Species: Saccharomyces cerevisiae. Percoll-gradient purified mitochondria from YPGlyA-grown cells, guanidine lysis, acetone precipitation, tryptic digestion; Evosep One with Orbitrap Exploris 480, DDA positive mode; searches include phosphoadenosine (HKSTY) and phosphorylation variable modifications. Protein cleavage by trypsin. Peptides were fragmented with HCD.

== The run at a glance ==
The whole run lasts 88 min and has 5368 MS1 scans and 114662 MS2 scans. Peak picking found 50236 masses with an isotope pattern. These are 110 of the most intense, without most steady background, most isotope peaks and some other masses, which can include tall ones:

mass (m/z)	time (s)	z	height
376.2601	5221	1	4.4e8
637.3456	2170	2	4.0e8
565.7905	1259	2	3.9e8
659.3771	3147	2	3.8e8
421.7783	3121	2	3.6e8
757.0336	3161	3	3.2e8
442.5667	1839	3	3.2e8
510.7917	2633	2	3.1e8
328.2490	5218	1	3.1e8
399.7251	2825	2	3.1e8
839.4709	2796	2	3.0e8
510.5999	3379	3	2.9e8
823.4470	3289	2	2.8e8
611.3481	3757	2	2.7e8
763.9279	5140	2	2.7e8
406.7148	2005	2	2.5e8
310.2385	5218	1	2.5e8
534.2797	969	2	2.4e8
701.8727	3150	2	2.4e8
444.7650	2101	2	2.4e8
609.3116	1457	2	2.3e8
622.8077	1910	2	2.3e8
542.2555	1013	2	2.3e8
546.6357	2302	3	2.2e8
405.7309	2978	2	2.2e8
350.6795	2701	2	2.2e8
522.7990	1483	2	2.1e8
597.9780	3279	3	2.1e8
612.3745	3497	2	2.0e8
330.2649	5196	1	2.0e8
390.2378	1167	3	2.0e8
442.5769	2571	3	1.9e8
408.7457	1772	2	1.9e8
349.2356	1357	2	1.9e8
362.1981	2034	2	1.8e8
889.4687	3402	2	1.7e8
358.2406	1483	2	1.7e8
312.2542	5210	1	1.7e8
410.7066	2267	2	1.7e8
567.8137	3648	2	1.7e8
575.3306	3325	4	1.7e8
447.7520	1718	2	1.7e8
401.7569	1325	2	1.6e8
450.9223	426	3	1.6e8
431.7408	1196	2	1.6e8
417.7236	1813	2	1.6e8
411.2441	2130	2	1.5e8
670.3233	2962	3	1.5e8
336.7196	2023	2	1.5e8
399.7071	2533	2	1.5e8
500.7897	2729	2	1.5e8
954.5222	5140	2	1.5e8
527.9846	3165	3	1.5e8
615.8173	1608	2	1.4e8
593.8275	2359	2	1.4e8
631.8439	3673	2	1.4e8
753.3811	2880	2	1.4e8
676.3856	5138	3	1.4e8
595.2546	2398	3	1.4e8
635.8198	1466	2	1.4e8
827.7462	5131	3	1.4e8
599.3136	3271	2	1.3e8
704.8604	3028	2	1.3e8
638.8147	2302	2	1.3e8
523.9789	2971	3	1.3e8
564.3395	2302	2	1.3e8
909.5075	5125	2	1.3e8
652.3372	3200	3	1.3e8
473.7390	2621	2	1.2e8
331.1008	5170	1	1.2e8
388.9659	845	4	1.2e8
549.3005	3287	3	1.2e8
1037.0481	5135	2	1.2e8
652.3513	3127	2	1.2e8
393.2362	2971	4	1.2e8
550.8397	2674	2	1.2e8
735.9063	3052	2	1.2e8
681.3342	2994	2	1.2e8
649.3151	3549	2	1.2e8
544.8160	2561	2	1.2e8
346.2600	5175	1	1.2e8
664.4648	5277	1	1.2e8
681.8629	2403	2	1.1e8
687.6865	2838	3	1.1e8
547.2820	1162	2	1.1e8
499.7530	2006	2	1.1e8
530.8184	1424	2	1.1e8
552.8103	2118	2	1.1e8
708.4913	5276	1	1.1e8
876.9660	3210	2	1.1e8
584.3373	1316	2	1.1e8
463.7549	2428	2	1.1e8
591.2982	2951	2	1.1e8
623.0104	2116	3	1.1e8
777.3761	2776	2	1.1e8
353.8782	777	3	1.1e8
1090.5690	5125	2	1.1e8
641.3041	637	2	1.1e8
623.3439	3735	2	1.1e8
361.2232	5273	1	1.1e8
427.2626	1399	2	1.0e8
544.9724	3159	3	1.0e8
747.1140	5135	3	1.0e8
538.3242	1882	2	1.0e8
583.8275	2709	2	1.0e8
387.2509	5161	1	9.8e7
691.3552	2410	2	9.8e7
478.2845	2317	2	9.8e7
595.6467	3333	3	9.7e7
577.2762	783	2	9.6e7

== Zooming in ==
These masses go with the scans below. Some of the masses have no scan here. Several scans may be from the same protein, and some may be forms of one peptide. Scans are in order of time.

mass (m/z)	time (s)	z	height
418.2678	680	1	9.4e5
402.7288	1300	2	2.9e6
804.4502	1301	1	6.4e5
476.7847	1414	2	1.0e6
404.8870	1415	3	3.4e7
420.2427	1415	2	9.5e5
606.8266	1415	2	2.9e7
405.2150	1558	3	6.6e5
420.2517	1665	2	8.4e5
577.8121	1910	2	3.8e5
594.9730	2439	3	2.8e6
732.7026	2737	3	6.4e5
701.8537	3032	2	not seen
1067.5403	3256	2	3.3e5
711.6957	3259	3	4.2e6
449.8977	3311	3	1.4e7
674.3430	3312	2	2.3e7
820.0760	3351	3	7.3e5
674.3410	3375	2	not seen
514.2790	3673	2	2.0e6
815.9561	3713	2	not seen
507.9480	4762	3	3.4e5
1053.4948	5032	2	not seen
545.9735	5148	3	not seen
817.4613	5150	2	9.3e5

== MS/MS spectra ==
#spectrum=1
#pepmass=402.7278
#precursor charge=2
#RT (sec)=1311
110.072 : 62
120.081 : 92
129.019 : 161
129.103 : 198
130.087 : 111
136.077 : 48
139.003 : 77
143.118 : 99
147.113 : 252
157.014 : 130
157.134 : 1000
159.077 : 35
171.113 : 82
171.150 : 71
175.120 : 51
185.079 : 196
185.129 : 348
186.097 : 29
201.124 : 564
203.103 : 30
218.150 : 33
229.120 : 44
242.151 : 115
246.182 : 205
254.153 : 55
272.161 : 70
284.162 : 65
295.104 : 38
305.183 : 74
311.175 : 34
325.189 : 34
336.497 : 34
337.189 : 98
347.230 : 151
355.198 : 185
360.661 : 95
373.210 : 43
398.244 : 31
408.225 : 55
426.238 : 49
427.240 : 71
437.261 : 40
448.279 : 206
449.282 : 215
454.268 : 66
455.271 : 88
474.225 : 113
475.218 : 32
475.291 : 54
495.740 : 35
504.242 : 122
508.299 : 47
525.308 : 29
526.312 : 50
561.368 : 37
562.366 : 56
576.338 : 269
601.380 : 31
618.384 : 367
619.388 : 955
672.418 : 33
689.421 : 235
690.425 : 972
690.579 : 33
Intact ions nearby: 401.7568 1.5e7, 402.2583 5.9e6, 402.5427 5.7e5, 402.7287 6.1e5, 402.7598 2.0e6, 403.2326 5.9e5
Ranking: {"DITGLSAK": 0.99}
From: Small ribosomal subunit protein bS18m (RSM18, P40033)
Fragment ions:
201.124	a2
576.338	y6
147.113	y1
689.421	y7
129.103	y1-H2O
130.087	y1-NH3
305.183	y3
475.291	y5
229.120	b2
218.150	y2
Another precursor seems to contribute: LAGITTVK [z=2] - b2 185.129, b3 242.151, y2 246.182, y3 347.230, y4 448.279, y6 618.384

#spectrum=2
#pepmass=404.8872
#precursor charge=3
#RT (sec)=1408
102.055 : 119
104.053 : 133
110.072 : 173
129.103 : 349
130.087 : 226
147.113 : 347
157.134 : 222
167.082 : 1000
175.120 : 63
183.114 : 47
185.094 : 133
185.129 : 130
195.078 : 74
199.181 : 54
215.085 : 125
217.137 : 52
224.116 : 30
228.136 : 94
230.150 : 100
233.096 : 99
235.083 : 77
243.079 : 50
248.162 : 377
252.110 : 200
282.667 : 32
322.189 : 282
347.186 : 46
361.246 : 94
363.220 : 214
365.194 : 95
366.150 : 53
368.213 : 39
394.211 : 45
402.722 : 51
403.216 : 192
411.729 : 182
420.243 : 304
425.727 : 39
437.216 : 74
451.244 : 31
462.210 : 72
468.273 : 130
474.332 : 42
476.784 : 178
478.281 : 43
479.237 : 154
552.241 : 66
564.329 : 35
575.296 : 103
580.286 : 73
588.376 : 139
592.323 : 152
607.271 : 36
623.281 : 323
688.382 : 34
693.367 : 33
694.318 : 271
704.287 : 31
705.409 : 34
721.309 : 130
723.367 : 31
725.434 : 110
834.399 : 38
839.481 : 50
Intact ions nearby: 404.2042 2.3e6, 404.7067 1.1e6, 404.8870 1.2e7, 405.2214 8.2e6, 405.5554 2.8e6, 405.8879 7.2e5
Ranking: {"EMLNHNLITK": 0.99}
From: Succinate--CoA ligase [ADP-forming] subunit beta, mitochondrial (LSC2, P53312)
Fragment ions:
248.162	y2
129.103	y1-H2O
147.113	y1
420.243	y7++
130.087	y1-NH3
363.220	y6++
411.729	y7-NH3++
476.784	y8++
110.072	H immonium
479.237	internal LNHN
588.376	y5
104.053	M immonium
468.273	y8-NH3++
721.309	b6-H2O
102.055	a1
725.434	y6
230.150	y2-H2O
233.096	a2
365.194	internal LNH
361.246	y3
243.079	b2-H2O
839.481	y7
478.281	internal HNLI
474.332	y4
834.399	b7-H2O
607.271	b5-H2O

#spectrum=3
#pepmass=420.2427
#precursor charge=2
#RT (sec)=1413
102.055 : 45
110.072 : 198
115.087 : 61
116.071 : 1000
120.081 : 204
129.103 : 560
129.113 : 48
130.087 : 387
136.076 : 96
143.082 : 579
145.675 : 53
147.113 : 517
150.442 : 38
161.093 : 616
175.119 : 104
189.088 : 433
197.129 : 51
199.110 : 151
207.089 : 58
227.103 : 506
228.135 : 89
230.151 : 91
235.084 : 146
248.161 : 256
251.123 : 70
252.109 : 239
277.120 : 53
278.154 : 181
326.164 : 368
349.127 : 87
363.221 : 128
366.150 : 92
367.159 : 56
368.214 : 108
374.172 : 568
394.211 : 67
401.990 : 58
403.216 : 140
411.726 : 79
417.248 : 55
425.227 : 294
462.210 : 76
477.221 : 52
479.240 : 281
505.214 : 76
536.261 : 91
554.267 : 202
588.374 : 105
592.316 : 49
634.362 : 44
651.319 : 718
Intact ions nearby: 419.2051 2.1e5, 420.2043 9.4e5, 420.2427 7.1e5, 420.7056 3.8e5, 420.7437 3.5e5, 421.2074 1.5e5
Against scan 2, the neutral mass is about 373.17 Da lighter. The two peak together, so the shorter may have broken off the longer in the ion source. Recurring here: that scan's y1, y2, y5 and y6++.
Ranking: {"NHNLITK": 0.99}
From: Succinate--CoA ligase [ADP-forming] subunit beta, mitochondrial (LSC2, P53312)
Fragment ions:
129.103	y1-H2O
147.113	y1
130.087	y1-NH3
479.240	b4
248.161	y2
252.109	b2
110.072	H immonium
235.084	b2-NH3
363.221	y6++
588.374	y5
366.150	b3
230.151	y2-H2O
349.127	b3-NH3
411.726	prec-NH3++
462.210	b4-NH3
592.316	b5

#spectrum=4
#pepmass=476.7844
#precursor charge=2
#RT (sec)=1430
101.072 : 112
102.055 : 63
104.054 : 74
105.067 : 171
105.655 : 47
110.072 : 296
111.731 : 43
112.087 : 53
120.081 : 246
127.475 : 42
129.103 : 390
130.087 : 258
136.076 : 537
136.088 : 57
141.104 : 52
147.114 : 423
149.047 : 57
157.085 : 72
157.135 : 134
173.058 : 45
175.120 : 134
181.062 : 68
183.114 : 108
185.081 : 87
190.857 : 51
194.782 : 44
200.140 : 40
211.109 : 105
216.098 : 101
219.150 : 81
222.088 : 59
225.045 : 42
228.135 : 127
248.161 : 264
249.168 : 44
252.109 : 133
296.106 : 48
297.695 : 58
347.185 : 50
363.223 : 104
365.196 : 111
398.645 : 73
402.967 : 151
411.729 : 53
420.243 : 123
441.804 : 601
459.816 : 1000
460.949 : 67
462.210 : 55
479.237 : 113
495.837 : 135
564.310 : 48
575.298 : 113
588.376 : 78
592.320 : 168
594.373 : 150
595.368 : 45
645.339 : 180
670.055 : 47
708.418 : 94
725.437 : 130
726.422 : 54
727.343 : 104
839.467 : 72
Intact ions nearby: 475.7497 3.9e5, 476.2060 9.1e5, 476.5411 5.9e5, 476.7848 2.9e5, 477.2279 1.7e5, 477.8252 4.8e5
Against scan 3, this peptide measures about 113.08 Da heavier. The two peak together, so the shorter may have broken off the longer in the ion source. The peaks in common include that scan's y1, y2, y5 and y6++. Shifted by that mass: scan 3's b2 to 365.196 (b3 here), b3 to 479.237 (b4 here), b4 to 592.320 (b5 here).
Ranking: {"LNHNLITK": 0.99}
From: Succinate--CoA ligase [ADP-forming] subunit beta, mitochondrial (LSC2, P53312)
Fragment ions:
147.114	y1
129.103	y1-H2O
110.072	H immonium
248.161	y2
130.087	y1-NH3
592.320	b5
725.437	y6
228.135	b2
420.243	y7++
575.298	b5-NH3
479.237	b4
365.196	b3
211.109	b2-NH3
363.223	y6++
708.418	y6-NH3
588.376	y5
839.467	y7
462.210	b4-NH3
411.729	y7-NH3++
347.185	b3-H2O
200.140	a2

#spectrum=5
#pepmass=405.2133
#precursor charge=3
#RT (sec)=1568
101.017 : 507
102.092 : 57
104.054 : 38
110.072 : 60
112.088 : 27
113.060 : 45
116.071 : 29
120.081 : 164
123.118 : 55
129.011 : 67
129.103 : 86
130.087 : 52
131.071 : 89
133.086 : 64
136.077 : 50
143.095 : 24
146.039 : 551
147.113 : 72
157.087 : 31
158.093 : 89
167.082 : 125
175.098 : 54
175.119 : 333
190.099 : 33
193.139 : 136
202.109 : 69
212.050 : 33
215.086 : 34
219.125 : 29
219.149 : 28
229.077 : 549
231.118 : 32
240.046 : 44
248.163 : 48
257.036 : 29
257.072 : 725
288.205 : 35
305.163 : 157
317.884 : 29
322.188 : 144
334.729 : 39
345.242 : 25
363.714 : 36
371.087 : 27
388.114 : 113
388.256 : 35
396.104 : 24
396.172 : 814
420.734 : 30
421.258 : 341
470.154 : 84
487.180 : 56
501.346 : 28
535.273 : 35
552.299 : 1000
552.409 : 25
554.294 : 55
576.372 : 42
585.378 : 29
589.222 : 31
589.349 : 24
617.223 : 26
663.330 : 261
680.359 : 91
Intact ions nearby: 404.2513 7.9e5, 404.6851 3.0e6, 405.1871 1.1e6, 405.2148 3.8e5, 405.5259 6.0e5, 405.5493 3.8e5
Ranking: {"EMLNHN(deam)LITK": 0.40}
From: Succinate--CoA ligase [ADP-forming] subunit beta, mitochondrial (LSC2, P53312), if the peptide is right
Fragment ions:
129.103	y1-H2O
147.113	y1
110.072	H immonium
130.087	y1-NH3
248.163	y2
104.054	M immonium
363.714	y6++
420.734	y7++
116.071	y2-NH3++
589.349	y5

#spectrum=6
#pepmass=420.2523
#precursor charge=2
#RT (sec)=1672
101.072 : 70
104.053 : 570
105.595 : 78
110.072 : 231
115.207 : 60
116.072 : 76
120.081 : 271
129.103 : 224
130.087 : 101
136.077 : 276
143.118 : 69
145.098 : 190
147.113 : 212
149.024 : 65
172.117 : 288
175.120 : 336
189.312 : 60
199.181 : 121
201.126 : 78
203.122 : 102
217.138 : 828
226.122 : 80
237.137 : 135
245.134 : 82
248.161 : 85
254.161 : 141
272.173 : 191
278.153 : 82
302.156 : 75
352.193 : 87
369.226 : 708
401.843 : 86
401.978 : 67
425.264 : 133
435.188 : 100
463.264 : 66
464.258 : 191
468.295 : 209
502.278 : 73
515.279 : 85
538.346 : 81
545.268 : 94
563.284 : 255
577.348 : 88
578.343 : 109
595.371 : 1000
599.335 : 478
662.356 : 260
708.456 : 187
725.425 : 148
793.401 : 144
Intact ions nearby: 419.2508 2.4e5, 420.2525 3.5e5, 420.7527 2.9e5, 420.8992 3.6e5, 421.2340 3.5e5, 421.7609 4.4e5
Ranking: {"MIGILHR": 0.99}
From: [Pyruvate dehydrogenase (acetyl-transferring)] kinase 1, mitochondrial (PKP1, P40530)
Fragment ions:
595.371	y5
217.138	a2
104.053	M immonium
175.120	y1
110.072	H immonium
708.456	y6
425.264	y3
578.343	y5-NH3
245.134	b2
538.346	y4
302.156	b3
Another precursor seems to contribute: KPSSYVMVPRP [z=3] - y1 116.072, y2 272.173, y3 369.226, y4 468.295, b5 563.284, y5 599.335, b6 662.356, b7 793.401

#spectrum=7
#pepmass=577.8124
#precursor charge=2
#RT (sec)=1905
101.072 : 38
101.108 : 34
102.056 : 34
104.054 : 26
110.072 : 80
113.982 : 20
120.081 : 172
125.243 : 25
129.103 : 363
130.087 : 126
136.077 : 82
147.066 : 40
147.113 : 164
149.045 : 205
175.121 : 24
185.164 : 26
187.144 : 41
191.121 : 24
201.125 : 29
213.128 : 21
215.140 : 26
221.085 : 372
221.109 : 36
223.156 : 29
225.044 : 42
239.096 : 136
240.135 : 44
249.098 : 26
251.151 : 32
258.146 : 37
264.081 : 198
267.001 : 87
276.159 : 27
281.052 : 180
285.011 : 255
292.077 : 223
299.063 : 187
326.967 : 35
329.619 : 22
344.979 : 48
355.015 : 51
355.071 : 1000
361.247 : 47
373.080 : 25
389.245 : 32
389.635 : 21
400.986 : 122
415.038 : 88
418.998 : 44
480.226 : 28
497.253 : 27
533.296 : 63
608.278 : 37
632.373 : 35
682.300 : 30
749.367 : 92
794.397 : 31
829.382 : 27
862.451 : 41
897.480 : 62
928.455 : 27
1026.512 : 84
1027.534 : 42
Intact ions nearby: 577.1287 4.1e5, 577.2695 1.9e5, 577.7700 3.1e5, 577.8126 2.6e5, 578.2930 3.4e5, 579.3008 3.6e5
Ranking: {"KEEYMLTIK": 0.90}
From: [Pyruvate dehydrogenase (acetyl-transferring)] kinase 1, mitochondrial (PKP1, P40530)
Fragment ions:
129.103	y1-H2O
147.113	y1
130.087	y1-NH3
136.077	Y immonium
897.480	y7
361.247	y3
240.135	b2-H2O
258.146	b2
101.108	a1
102.056	E immonium
104.054	M immonium

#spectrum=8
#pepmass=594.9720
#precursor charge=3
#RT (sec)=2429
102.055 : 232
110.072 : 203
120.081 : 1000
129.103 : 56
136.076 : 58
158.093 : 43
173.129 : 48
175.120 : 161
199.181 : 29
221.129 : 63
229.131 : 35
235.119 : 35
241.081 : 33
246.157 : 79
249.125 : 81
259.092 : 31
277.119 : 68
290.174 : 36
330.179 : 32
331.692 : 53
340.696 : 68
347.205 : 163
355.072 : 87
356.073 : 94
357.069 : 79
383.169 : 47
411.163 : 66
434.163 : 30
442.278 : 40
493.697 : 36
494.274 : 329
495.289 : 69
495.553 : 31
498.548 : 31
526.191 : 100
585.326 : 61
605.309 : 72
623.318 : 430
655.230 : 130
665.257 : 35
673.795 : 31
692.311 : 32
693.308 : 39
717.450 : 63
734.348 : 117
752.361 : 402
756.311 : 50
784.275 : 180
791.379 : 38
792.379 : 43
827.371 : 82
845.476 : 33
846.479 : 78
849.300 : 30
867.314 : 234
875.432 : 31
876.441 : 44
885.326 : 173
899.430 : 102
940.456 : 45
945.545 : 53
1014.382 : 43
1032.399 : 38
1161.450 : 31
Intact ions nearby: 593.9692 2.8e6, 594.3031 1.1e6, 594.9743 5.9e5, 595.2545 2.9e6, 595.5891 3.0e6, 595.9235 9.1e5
Ranking: {"RATIHTYLATSDMFR": 0.90}
From: 2-isopropylmalate synthase 2, mitochondrial (LEU9, Q12166)
Fragment ions:
120.081	F immonium
110.072	H immonium
175.120	y1
827.371	y7
340.696	b6++
136.076	Y immonium
331.692	b6-H2O++
940.456	y8
158.093	y1-NH3
442.278	b4
290.174	b5++

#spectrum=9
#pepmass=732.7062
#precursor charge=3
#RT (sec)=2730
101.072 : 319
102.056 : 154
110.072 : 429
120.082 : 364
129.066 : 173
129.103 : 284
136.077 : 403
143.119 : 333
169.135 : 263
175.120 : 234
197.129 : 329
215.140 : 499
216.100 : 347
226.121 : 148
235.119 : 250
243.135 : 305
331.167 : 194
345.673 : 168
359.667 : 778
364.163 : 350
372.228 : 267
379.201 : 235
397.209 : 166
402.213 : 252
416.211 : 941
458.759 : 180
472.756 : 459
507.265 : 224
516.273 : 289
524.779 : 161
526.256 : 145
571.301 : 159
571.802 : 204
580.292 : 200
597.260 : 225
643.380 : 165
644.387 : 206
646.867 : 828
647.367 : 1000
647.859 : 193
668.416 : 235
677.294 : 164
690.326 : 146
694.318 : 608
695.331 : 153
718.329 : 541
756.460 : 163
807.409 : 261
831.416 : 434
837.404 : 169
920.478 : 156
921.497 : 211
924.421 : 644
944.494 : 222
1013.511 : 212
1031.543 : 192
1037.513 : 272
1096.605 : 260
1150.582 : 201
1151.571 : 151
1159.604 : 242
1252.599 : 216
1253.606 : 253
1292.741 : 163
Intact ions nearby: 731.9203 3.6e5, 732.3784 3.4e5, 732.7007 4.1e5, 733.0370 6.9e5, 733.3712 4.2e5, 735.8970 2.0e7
Ranking: {"(pyro)-QRPSHELLSQLSFDQHYK": 0.90}
From: [Pyruvate dehydrogenase (acetyl-transferring)] kinase 1, mitochondrial (PKP1, P40530)
Fragment ions:
416.211	b7++
359.667	b6++
924.421	y7
718.329	b6
472.756	b8++
831.416	b7
110.072	H immonium
136.077	Y immonium
120.082	F immonium
101.072	Q immonium
516.273	b9++
129.103	y1-H2O
1037.513	y8
1253.606	y10 M+1
1159.604	b10
507.265	b9-H2O++
944.494	b8
1252.599	y10
1013.511	b9-H2O
571.802	b10-H2O++ M+1
580.292	b10++
1031.543	b9
837.404	y6
345.673	y5++
571.301	b10-H2O++
102.056	E immonium
690.326	y5

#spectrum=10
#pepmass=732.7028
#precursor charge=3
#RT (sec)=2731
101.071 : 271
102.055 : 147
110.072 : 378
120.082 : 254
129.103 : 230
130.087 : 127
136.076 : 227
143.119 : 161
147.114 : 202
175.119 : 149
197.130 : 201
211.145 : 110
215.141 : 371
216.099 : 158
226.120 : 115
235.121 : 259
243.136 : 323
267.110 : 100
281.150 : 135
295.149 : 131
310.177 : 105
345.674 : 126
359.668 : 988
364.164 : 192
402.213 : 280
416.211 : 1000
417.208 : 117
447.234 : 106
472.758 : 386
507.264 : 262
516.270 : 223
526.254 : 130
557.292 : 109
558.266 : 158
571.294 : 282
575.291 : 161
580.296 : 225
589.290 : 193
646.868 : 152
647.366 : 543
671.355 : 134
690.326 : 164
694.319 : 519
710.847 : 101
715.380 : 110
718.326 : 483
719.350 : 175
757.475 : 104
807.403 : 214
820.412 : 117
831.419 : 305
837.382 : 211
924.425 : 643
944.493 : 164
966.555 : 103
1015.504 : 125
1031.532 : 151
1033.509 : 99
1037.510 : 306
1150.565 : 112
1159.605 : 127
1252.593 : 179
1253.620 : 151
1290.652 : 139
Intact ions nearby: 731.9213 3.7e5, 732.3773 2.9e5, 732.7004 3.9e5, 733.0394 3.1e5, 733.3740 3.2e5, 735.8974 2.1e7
Same precursor as scan 9 and at about the same time. Shared peaks include that scan's b9, b9++, b10, b10++, y5, y7, y8 and y10.
Ranking: {"(pyro)-QRPSHELLSQLSFDQHYK": 0.99}
From: [Pyruvate dehydrogenase (acetyl-transferring)] kinase 1, mitochondrial (PKP1, P40530)
Fragment ions:
416.211	b7++
359.668	b6++
924.425	y7
718.326	b6
472.758	b8++
110.072	H immonium
215.141	internal EL-CO
243.136	internal EL
1037.510	y8
831.419	b7
571.294	b10-H2O++
101.071	Q immonium
507.264	b9-H2O++
120.082	F immonium
129.103	y1-H2O
136.076	Y immonium
580.296	b10++
516.270	b9++
837.382	y6
147.114	y1
589.290	b5
1252.593	y10
690.326	y5
944.493	b8
575.291	y4
216.099	internal SQ
558.266	y4-NH3
1031.532	b9
102.055	E immonium
671.355	b12-H2O++
295.149	b5++
1159.605	b10
130.087	y1-NH3
447.234	y3
310.177	y2
267.110	internal HE

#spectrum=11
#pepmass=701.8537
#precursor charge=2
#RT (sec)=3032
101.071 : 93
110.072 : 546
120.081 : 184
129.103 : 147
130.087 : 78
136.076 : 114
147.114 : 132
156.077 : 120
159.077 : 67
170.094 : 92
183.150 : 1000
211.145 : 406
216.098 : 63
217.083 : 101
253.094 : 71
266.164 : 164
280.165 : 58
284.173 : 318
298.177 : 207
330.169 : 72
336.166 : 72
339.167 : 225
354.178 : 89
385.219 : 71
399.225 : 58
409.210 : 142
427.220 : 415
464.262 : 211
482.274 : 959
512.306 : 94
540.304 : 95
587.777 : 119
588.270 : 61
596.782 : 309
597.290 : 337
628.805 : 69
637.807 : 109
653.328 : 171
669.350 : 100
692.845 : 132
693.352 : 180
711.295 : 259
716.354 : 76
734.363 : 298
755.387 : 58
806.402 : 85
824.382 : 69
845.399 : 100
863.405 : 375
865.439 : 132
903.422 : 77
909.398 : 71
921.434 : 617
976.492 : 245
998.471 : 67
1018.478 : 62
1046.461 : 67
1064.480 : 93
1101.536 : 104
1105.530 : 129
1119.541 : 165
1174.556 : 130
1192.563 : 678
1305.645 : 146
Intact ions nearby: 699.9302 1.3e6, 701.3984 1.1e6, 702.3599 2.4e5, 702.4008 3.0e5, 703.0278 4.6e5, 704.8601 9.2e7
Ranking: {"PLSEIEHDPTHK": 0.99}
From: Succinate--CoA ligase [ADP-forming] subunit beta, mitochondrial (LSC2, P53312)
Fragment ions:
183.150	a2
482.274	y4
1192.563	y10
921.434	b8
110.072	H immonium
427.220	b4
211.145	b2
863.405	y7
284.173	y2
596.782	y10++
734.363	y6
976.492	y8
464.262	y4-H2O
298.177	b3
693.352	prec-H2O++ M+1
653.328	y11++
1119.541	b10
266.164	y2-H2O
129.103	y1-H2O
1305.645	y11
409.210	b4-H2O
692.845	prec-H2O++
147.114	y1
1174.556	y10-H2O
1105.530	y9
587.777	y10-H2O++
1101.536	b10-H2O
217.083	internal SE
845.399	y7-H2O
669.350	b6
540.304	b5
512.306	a5
806.402	b7
130.087	y1-NH3
903.422	b8-H2O
716.354	y6-H2O
330.169	internal LSE
336.166	internal PTH
253.094	internal HD
385.219	y3
628.805	b11++
1018.478	b9
588.270	y10-NH3++
399.225	a4
280.165	b3-H2O

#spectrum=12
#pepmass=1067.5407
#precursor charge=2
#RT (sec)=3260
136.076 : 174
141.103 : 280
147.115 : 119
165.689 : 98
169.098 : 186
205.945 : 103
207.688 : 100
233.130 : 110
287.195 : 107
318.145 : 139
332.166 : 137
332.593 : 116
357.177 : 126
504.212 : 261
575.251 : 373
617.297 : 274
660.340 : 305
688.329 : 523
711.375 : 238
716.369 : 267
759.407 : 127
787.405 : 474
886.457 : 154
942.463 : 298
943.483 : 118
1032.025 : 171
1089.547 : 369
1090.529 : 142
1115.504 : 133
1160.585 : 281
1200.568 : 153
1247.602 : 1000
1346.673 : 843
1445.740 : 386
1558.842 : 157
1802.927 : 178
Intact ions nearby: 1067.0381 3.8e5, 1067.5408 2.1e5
Ranking: {"APYGGELVVSAFSGSHQDAIK picked at isotope +1": 0.99}
From: 2-isopropylmalate synthase 2, mitochondrial (LEU9, Q12166)
Fragment ions:
1247.602	y12
1346.673	y13
688.329	b7
787.405	b8
1445.740	y14
575.251	b6
1089.547	y10
660.340	a7
942.463	y9
1160.585	y11
141.103	a2
617.297	internal PYGGEL
504.212	internal PYGGE
711.375	y6
169.098	b2
136.076	Y immonium
1558.842	y15
886.457	b9
318.145	internal PYG
332.166	b3
759.407	a8
357.177	internal GGEL
147.115	y1

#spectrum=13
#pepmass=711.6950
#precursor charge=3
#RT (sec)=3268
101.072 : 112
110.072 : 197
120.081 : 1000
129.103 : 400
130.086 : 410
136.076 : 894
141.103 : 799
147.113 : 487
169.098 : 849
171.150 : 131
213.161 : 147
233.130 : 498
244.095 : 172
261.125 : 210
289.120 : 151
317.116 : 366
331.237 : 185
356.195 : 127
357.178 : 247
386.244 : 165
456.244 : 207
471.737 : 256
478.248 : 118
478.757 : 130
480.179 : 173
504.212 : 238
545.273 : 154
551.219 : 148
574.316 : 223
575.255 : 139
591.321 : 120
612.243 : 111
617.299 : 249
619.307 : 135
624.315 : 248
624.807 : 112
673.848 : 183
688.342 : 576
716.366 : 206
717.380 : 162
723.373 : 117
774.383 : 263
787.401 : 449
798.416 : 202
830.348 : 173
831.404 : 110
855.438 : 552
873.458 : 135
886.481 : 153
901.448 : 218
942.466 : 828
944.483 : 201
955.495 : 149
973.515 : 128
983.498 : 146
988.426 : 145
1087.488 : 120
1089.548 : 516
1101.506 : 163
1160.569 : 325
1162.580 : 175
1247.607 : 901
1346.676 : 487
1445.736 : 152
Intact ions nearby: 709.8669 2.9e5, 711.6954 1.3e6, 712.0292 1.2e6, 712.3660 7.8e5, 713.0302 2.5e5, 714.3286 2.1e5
Ranking: {"APYGGELVVSAFSGSHQDAIK": 0.99}
From: 2-isopropylmalate synthase 2, mitochondrial (LEU9, Q12166)
Fragment ions:
120.081	F immonium
1247.607	y12
136.076	Y immonium
169.098	b2
942.466	y9
141.103	a2
688.342	b7
855.438	y8
1089.548	y10
233.130	internal PY-CO
1346.676	y13
147.113	y1
787.401	b8
130.086	y1-NH3
129.103	y1-H2O
1160.569	y11
471.737	y9++
617.299	internal PYGGEL
624.315	y12++
357.178	internal GGEL
504.212	internal PYGGE
574.316	y5
901.448	y18++
261.125	internal PY
798.416	y7
110.072	H immonium
331.237	y3
673.848	y13++
244.095	internal QD
545.273	y10++
886.481	b9
1445.736	y14
955.495	b10-H2O
213.161	internal LV
575.255	b6
973.515	b10
356.195	y6++
723.373	y14++
101.072	Q immonium

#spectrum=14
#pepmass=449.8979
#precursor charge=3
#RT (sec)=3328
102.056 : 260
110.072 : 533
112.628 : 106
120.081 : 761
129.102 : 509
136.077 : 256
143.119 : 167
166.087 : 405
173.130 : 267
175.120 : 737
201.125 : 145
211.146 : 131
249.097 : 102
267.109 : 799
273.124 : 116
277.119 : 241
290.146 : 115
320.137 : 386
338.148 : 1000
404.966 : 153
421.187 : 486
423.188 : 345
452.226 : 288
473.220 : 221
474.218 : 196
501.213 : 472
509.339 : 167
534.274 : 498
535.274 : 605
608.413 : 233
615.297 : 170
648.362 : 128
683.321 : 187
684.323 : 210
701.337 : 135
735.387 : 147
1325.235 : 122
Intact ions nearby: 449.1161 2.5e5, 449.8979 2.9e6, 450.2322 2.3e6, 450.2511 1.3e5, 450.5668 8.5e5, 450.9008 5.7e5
Ranking: {"HEAYLSILMDR": 0.99}
From: Succinate--CoA ligase [ADP-forming] subunit beta, mitochondrial (LSC2, P53312)
Fragment ions:
338.148	b3
267.109	b2
175.120	y1
110.072	H immonium
534.274	y4
421.187	y3
501.213	b4
320.137	b3-H2O
173.130	internal LS-CO
102.056	E immonium
136.077	Y immonium
473.220	a4
683.321	b6-H2O
201.125	internal LS
701.337	b6
273.124	y2-NH3
290.146	y2
249.097	b2-H2O

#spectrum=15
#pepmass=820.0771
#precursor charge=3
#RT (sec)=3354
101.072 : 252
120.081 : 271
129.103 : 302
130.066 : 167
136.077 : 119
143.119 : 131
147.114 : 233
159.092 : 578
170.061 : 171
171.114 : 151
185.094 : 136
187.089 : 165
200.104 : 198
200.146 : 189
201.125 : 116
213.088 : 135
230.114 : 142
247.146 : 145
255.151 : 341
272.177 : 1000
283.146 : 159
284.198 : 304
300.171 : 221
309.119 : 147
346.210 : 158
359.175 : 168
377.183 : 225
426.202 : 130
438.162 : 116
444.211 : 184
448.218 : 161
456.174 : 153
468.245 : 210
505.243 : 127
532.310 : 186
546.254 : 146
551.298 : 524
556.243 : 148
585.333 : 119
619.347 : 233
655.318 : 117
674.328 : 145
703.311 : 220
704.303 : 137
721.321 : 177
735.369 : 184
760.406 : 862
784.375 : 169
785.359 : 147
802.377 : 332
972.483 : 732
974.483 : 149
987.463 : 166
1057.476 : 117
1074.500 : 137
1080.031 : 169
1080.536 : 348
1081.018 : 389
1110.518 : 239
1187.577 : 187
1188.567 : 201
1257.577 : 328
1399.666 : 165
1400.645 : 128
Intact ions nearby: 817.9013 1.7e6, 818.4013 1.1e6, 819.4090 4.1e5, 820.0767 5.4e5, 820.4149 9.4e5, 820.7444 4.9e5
Ranking: {"WLSTDLRDGNQSLPDPMSVAQK": 0.90}
From: 2-isopropylmalate synthase 2, mitochondrial (LEU9, Q12166)
Fragment ions:
272.177	a2
760.406	y7
972.483	y9
159.092	W immonium
1080.536	y20++ M+1
129.103	y1-H2O
101.072	Q immonium
147.114	y1
300.171	b2
532.310	y5
1080.031	y20++
346.210	y3
785.359	y15-NH3++

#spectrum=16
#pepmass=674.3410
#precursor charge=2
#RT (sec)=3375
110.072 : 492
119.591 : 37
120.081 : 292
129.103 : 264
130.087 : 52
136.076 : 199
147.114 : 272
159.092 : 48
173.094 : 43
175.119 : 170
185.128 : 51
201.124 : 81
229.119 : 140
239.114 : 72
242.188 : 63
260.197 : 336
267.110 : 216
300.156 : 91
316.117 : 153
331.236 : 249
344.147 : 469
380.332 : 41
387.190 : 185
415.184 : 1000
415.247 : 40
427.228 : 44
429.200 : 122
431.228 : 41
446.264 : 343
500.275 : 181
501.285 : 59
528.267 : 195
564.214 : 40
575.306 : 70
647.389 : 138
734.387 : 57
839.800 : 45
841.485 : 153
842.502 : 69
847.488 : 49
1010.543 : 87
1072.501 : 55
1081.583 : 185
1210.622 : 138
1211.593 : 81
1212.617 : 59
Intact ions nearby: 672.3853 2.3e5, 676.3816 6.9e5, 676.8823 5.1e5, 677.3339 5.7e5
Ranking: {"HEAYLSILMDR": 0.99}
From: Succinate--CoA ligase [ADP-forming] subunit beta, mitochondrial (LSC2, P53312)
Fragment ions:
110.072	H immonium
267.110	b2
136.076	Y immonium
1081.583	y9
175.119	y1
1210.622	y10
1010.543	y8
239.114	a2
734.387	y6
847.488	y7

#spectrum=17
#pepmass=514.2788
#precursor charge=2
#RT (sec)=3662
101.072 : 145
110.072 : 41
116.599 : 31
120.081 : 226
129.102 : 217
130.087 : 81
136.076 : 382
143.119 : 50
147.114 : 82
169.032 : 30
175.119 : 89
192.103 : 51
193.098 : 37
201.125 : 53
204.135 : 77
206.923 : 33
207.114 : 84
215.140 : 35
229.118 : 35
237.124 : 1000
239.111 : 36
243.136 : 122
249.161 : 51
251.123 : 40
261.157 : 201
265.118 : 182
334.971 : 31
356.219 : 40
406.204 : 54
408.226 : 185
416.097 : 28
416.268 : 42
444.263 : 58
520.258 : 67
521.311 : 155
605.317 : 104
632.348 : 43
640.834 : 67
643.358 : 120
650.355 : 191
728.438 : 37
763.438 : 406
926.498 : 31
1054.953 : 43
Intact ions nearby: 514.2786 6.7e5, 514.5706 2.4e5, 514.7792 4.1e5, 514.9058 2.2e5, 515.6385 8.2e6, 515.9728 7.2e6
Ranking: {"TYLELFGGK": 0.99}
From: [Pyruvate dehydrogenase (acetyl-transferring)] kinase 1, mitochondrial (PKP1, P40530)
Fragment ions:
237.124	a2
763.438	y7
136.076	Y immonium
120.081	F immonium
129.102	y1-H2O
261.157	y3
650.355	y6
408.226	y4
265.118	b2
521.311	y5
243.136	internal LE
147.114	y1
130.087	y1-NH3
204.135	y2
632.348	y6-H2O
356.219	internal LEL
215.140	internal LE-CO
926.498	y8

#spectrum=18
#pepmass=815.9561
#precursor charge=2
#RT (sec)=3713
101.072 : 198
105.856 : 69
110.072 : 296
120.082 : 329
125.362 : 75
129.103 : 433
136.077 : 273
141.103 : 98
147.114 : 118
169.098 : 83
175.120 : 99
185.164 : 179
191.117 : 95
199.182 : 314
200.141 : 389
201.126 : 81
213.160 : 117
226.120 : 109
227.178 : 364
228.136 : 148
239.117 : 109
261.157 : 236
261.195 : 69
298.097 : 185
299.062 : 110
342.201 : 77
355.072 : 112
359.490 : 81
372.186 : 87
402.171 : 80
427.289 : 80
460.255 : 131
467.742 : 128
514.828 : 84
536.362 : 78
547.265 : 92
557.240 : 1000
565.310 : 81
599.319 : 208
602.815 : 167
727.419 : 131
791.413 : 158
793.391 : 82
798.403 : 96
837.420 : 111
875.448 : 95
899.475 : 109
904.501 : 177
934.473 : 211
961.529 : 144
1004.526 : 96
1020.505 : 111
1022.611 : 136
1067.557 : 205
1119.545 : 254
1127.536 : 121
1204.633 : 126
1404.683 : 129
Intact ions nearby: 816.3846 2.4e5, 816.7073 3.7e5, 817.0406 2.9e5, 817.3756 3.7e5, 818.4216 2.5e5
Ranking: {"LLVTHYLSLMAQNK": 0.99}
From: [Pyruvate dehydrogenase (acetyl-transferring)] kinase 1, mitochondrial (PKP1, P40530)
Fragment ions:
129.103	y1-H2O
227.178	b2
199.182	a2
110.072	H immonium
136.077	Y immonium
261.157	y2
1067.557	y9
101.072	Q immonium
904.501	y8
602.815	y10++
791.413	y7
1022.611	b9-H2O
460.255	y4
727.419	b6
1204.633	y10
147.114	y1
372.186	y3-NH3
427.289	b4

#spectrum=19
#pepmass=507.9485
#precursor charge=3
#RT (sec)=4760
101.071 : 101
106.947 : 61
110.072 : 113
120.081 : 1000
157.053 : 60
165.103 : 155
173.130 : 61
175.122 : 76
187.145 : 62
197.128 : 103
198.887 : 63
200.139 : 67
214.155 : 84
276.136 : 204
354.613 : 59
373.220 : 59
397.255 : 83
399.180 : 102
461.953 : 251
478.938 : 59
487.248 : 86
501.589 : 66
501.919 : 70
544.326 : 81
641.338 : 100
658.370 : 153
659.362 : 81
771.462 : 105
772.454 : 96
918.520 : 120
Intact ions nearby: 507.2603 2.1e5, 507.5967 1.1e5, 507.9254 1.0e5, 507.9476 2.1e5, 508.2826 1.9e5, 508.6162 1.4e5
Ranking: {"FQISQFLNFHLK": 0.99}
From: [Pyruvate dehydrogenase (acetyl-transferring)] kinase 1, mitochondrial (PKP1, P40530)
Fragment ions:
120.081	F immonium
276.136	b2
658.370	y5
918.520	y7
110.072	H immonium
771.462	y6
399.180	internal NFH
101.071	Q immonium
641.338	y5-NH3
397.255	y3
544.326	y4

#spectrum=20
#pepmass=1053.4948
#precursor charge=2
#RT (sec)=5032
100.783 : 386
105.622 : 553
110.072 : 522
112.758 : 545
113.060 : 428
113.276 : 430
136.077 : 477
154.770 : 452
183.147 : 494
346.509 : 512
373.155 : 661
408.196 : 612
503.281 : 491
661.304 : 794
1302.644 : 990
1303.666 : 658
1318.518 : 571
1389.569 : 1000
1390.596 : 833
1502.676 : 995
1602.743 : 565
Ranking: no confident match

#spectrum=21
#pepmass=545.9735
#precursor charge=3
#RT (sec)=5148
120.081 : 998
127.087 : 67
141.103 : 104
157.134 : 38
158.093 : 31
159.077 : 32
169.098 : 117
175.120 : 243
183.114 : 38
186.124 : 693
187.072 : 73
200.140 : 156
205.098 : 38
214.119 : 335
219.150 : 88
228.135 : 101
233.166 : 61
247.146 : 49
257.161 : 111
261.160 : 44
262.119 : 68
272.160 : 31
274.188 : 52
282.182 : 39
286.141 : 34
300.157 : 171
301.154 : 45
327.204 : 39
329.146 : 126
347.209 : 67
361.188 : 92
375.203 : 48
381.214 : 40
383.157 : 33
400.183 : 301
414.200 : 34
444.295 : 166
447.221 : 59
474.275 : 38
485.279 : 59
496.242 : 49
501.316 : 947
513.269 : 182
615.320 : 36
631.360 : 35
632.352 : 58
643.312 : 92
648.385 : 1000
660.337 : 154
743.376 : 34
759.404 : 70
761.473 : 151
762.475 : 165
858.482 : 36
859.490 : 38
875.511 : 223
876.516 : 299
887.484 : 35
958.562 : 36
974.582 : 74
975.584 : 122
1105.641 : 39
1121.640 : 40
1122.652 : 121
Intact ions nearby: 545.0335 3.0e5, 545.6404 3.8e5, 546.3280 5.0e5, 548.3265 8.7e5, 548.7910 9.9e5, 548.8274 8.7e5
Ranking: {"NVDAIFVNIFGGIVR picked at isotope +2": 0.90}
From: Succinate--CoA ligase [ADP-forming] subunit beta, mitochondrial (LSC2, P53312)
Fragment ions:
648.385	y6
120.081	F immonium
501.316	y5
186.124	a2
214.119	b2
400.183	b4
876.516	y8 M+1
175.120	y1
875.511	y8
513.269	b5
300.157	internal DAI
444.295	y4
762.475	y7 M+1
200.140	internal NI-CO
660.337	b6
761.473	y7
329.146	b3
975.584	y9 M+1
1122.652	y10 M+1
257.161	y2-NH3
228.135	internal NI
643.312	b6-NH3
361.188	internal FVN
219.150	internal FV-CO
974.582	y9
187.072	internal DA
759.404	b7
262.119	internal FGG
233.166	internal IF-CO
274.188	y2
496.242	b5-NH3
247.146	internal FV
375.203	internal NIF
301.154	a3
261.160	internal IF
1121.640	y10
327.204	internal VNI
474.275	y13+++
859.490	y8-NH3 M+1
205.098	internal FG
858.482	y8-NH3
631.360	y6-NH3
286.141	internal VDA
383.157	b4-NH3
159.077	internal DA-CO
158.093	y1-NH3

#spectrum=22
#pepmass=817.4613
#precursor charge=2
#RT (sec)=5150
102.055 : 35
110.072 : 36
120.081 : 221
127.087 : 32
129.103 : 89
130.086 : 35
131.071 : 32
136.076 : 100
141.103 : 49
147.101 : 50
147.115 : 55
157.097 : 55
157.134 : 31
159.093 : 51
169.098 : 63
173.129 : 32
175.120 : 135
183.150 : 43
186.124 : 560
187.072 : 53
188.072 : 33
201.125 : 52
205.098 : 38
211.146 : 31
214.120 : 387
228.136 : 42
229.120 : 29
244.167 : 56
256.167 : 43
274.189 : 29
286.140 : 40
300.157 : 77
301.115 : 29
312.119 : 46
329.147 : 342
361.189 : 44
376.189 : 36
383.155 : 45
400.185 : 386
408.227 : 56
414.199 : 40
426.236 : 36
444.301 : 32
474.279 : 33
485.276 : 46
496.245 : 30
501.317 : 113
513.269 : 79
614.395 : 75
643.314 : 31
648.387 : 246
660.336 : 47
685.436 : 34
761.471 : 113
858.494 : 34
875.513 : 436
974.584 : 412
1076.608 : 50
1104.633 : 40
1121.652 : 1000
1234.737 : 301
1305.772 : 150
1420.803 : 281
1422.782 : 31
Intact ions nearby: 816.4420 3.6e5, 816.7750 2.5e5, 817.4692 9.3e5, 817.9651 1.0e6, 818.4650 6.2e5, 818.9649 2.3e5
Ranking: {"NVDAIFVNIFGGIVR": 0.99}
From: Succinate--CoA ligase [ADP-forming] subunit beta, mitochondrial (LSC2, P53312)
Fragment ions:
1121.652	y10
186.124	a2
875.513	y8
974.584	y9
214.120	b2
400.185	b4
329.147	b3
1234.737	y11
1420.803	y13
648.387	y6
120.081	F immonium
1305.772	y12
175.120	y1
501.317	y5
761.471	y7
513.269	b5
300.157	internal DAI
187.072	internal DA
660.336	b6
485.276	a5
312.119	b3-NH3
383.155	b4-NH3
361.189	internal FVN
228.136	internal NI
286.140	internal VDA
1104.633	y10-NH3
205.098	internal FG
858.494	y8-NH3
643.314	b6-NH3
496.245	b5-NH3
274.189	y2

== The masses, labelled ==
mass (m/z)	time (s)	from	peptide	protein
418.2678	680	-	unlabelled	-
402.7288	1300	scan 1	DITGLSAK	RSM18
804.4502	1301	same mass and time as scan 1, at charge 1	DITGLSAK	RSM18
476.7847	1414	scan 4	LNHNLITK	LSC2
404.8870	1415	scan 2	EMLNHNLITK	LSC2
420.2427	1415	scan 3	NHNLITK	LSC2
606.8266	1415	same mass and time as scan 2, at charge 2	EMLNHNLITK	LSC2
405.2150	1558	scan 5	EMLNHN(deam)LITK (only a guess)	LSC2, if the peptide is right
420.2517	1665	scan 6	MIGILHR	PKP1
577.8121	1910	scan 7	KEEYMLTIK	PKP1
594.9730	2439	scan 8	RATIHTYLATSDMFR	LEU9
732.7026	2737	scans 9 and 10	(pyro)-QRPSHELLSQLSFDQHYK	PKP1
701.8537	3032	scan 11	PLSEIEHDPTHK	LSC2
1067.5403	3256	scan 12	APYGGELVVSAFSGSHQDAIK picked at isotope +1	LEU9
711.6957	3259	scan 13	APYGGELVVSAFSGSHQDAIK	LEU9
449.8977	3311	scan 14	HEAYLSILMDR	LSC2
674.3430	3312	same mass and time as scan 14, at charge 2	HEAYLSILMDR	LSC2
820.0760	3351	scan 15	WLSTDLRDGNQSLPDPMSVAQK	LEU9
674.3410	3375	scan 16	HEAYLSILMDR	LSC2
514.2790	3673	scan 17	TYLELFGGK	PKP1
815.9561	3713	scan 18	LLVTHYLSLMAQNK	PKP1
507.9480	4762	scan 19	FQISQFLNFHLK	PKP1
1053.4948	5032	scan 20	unlabelled	-
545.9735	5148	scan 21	NVDAIFVNIFGGIVR picked at isotope +2	LSC2
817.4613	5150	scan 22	NVDAIFVNIFGGIVR	LSC2

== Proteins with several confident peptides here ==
- Scans 2, 3, 4, 11, 14, 16, 21 and 22: 6 peptides of Succinate--CoA ligase [ADP-forming] subunit beta, mitochondrial (LSC2, P53312). These scans cover residues 112-121, 143-153, 237-248 and 350-364 of its 427 residues. Scan 5 may belong here too.
- Scans 6, 7, 9, 10, 17, 18 and 19: 6 peptides of [Pyruvate dehydrogenase (acetyl-transferring)] kinase 1, mitochondrial (PKP1, P40530). These scans cover residues 19-36, 71-79, 169-180, 187-200, 207-213 and 357-365 of its 394 residues.
- Scans 8, 12, 13 and 15: 3 peptides of 2-isopropylmalate synthase 2, mitochondrial (LEU9, Q12166). These scans cover residues 62-83, 149-163 and 353-373 of its 604 residues.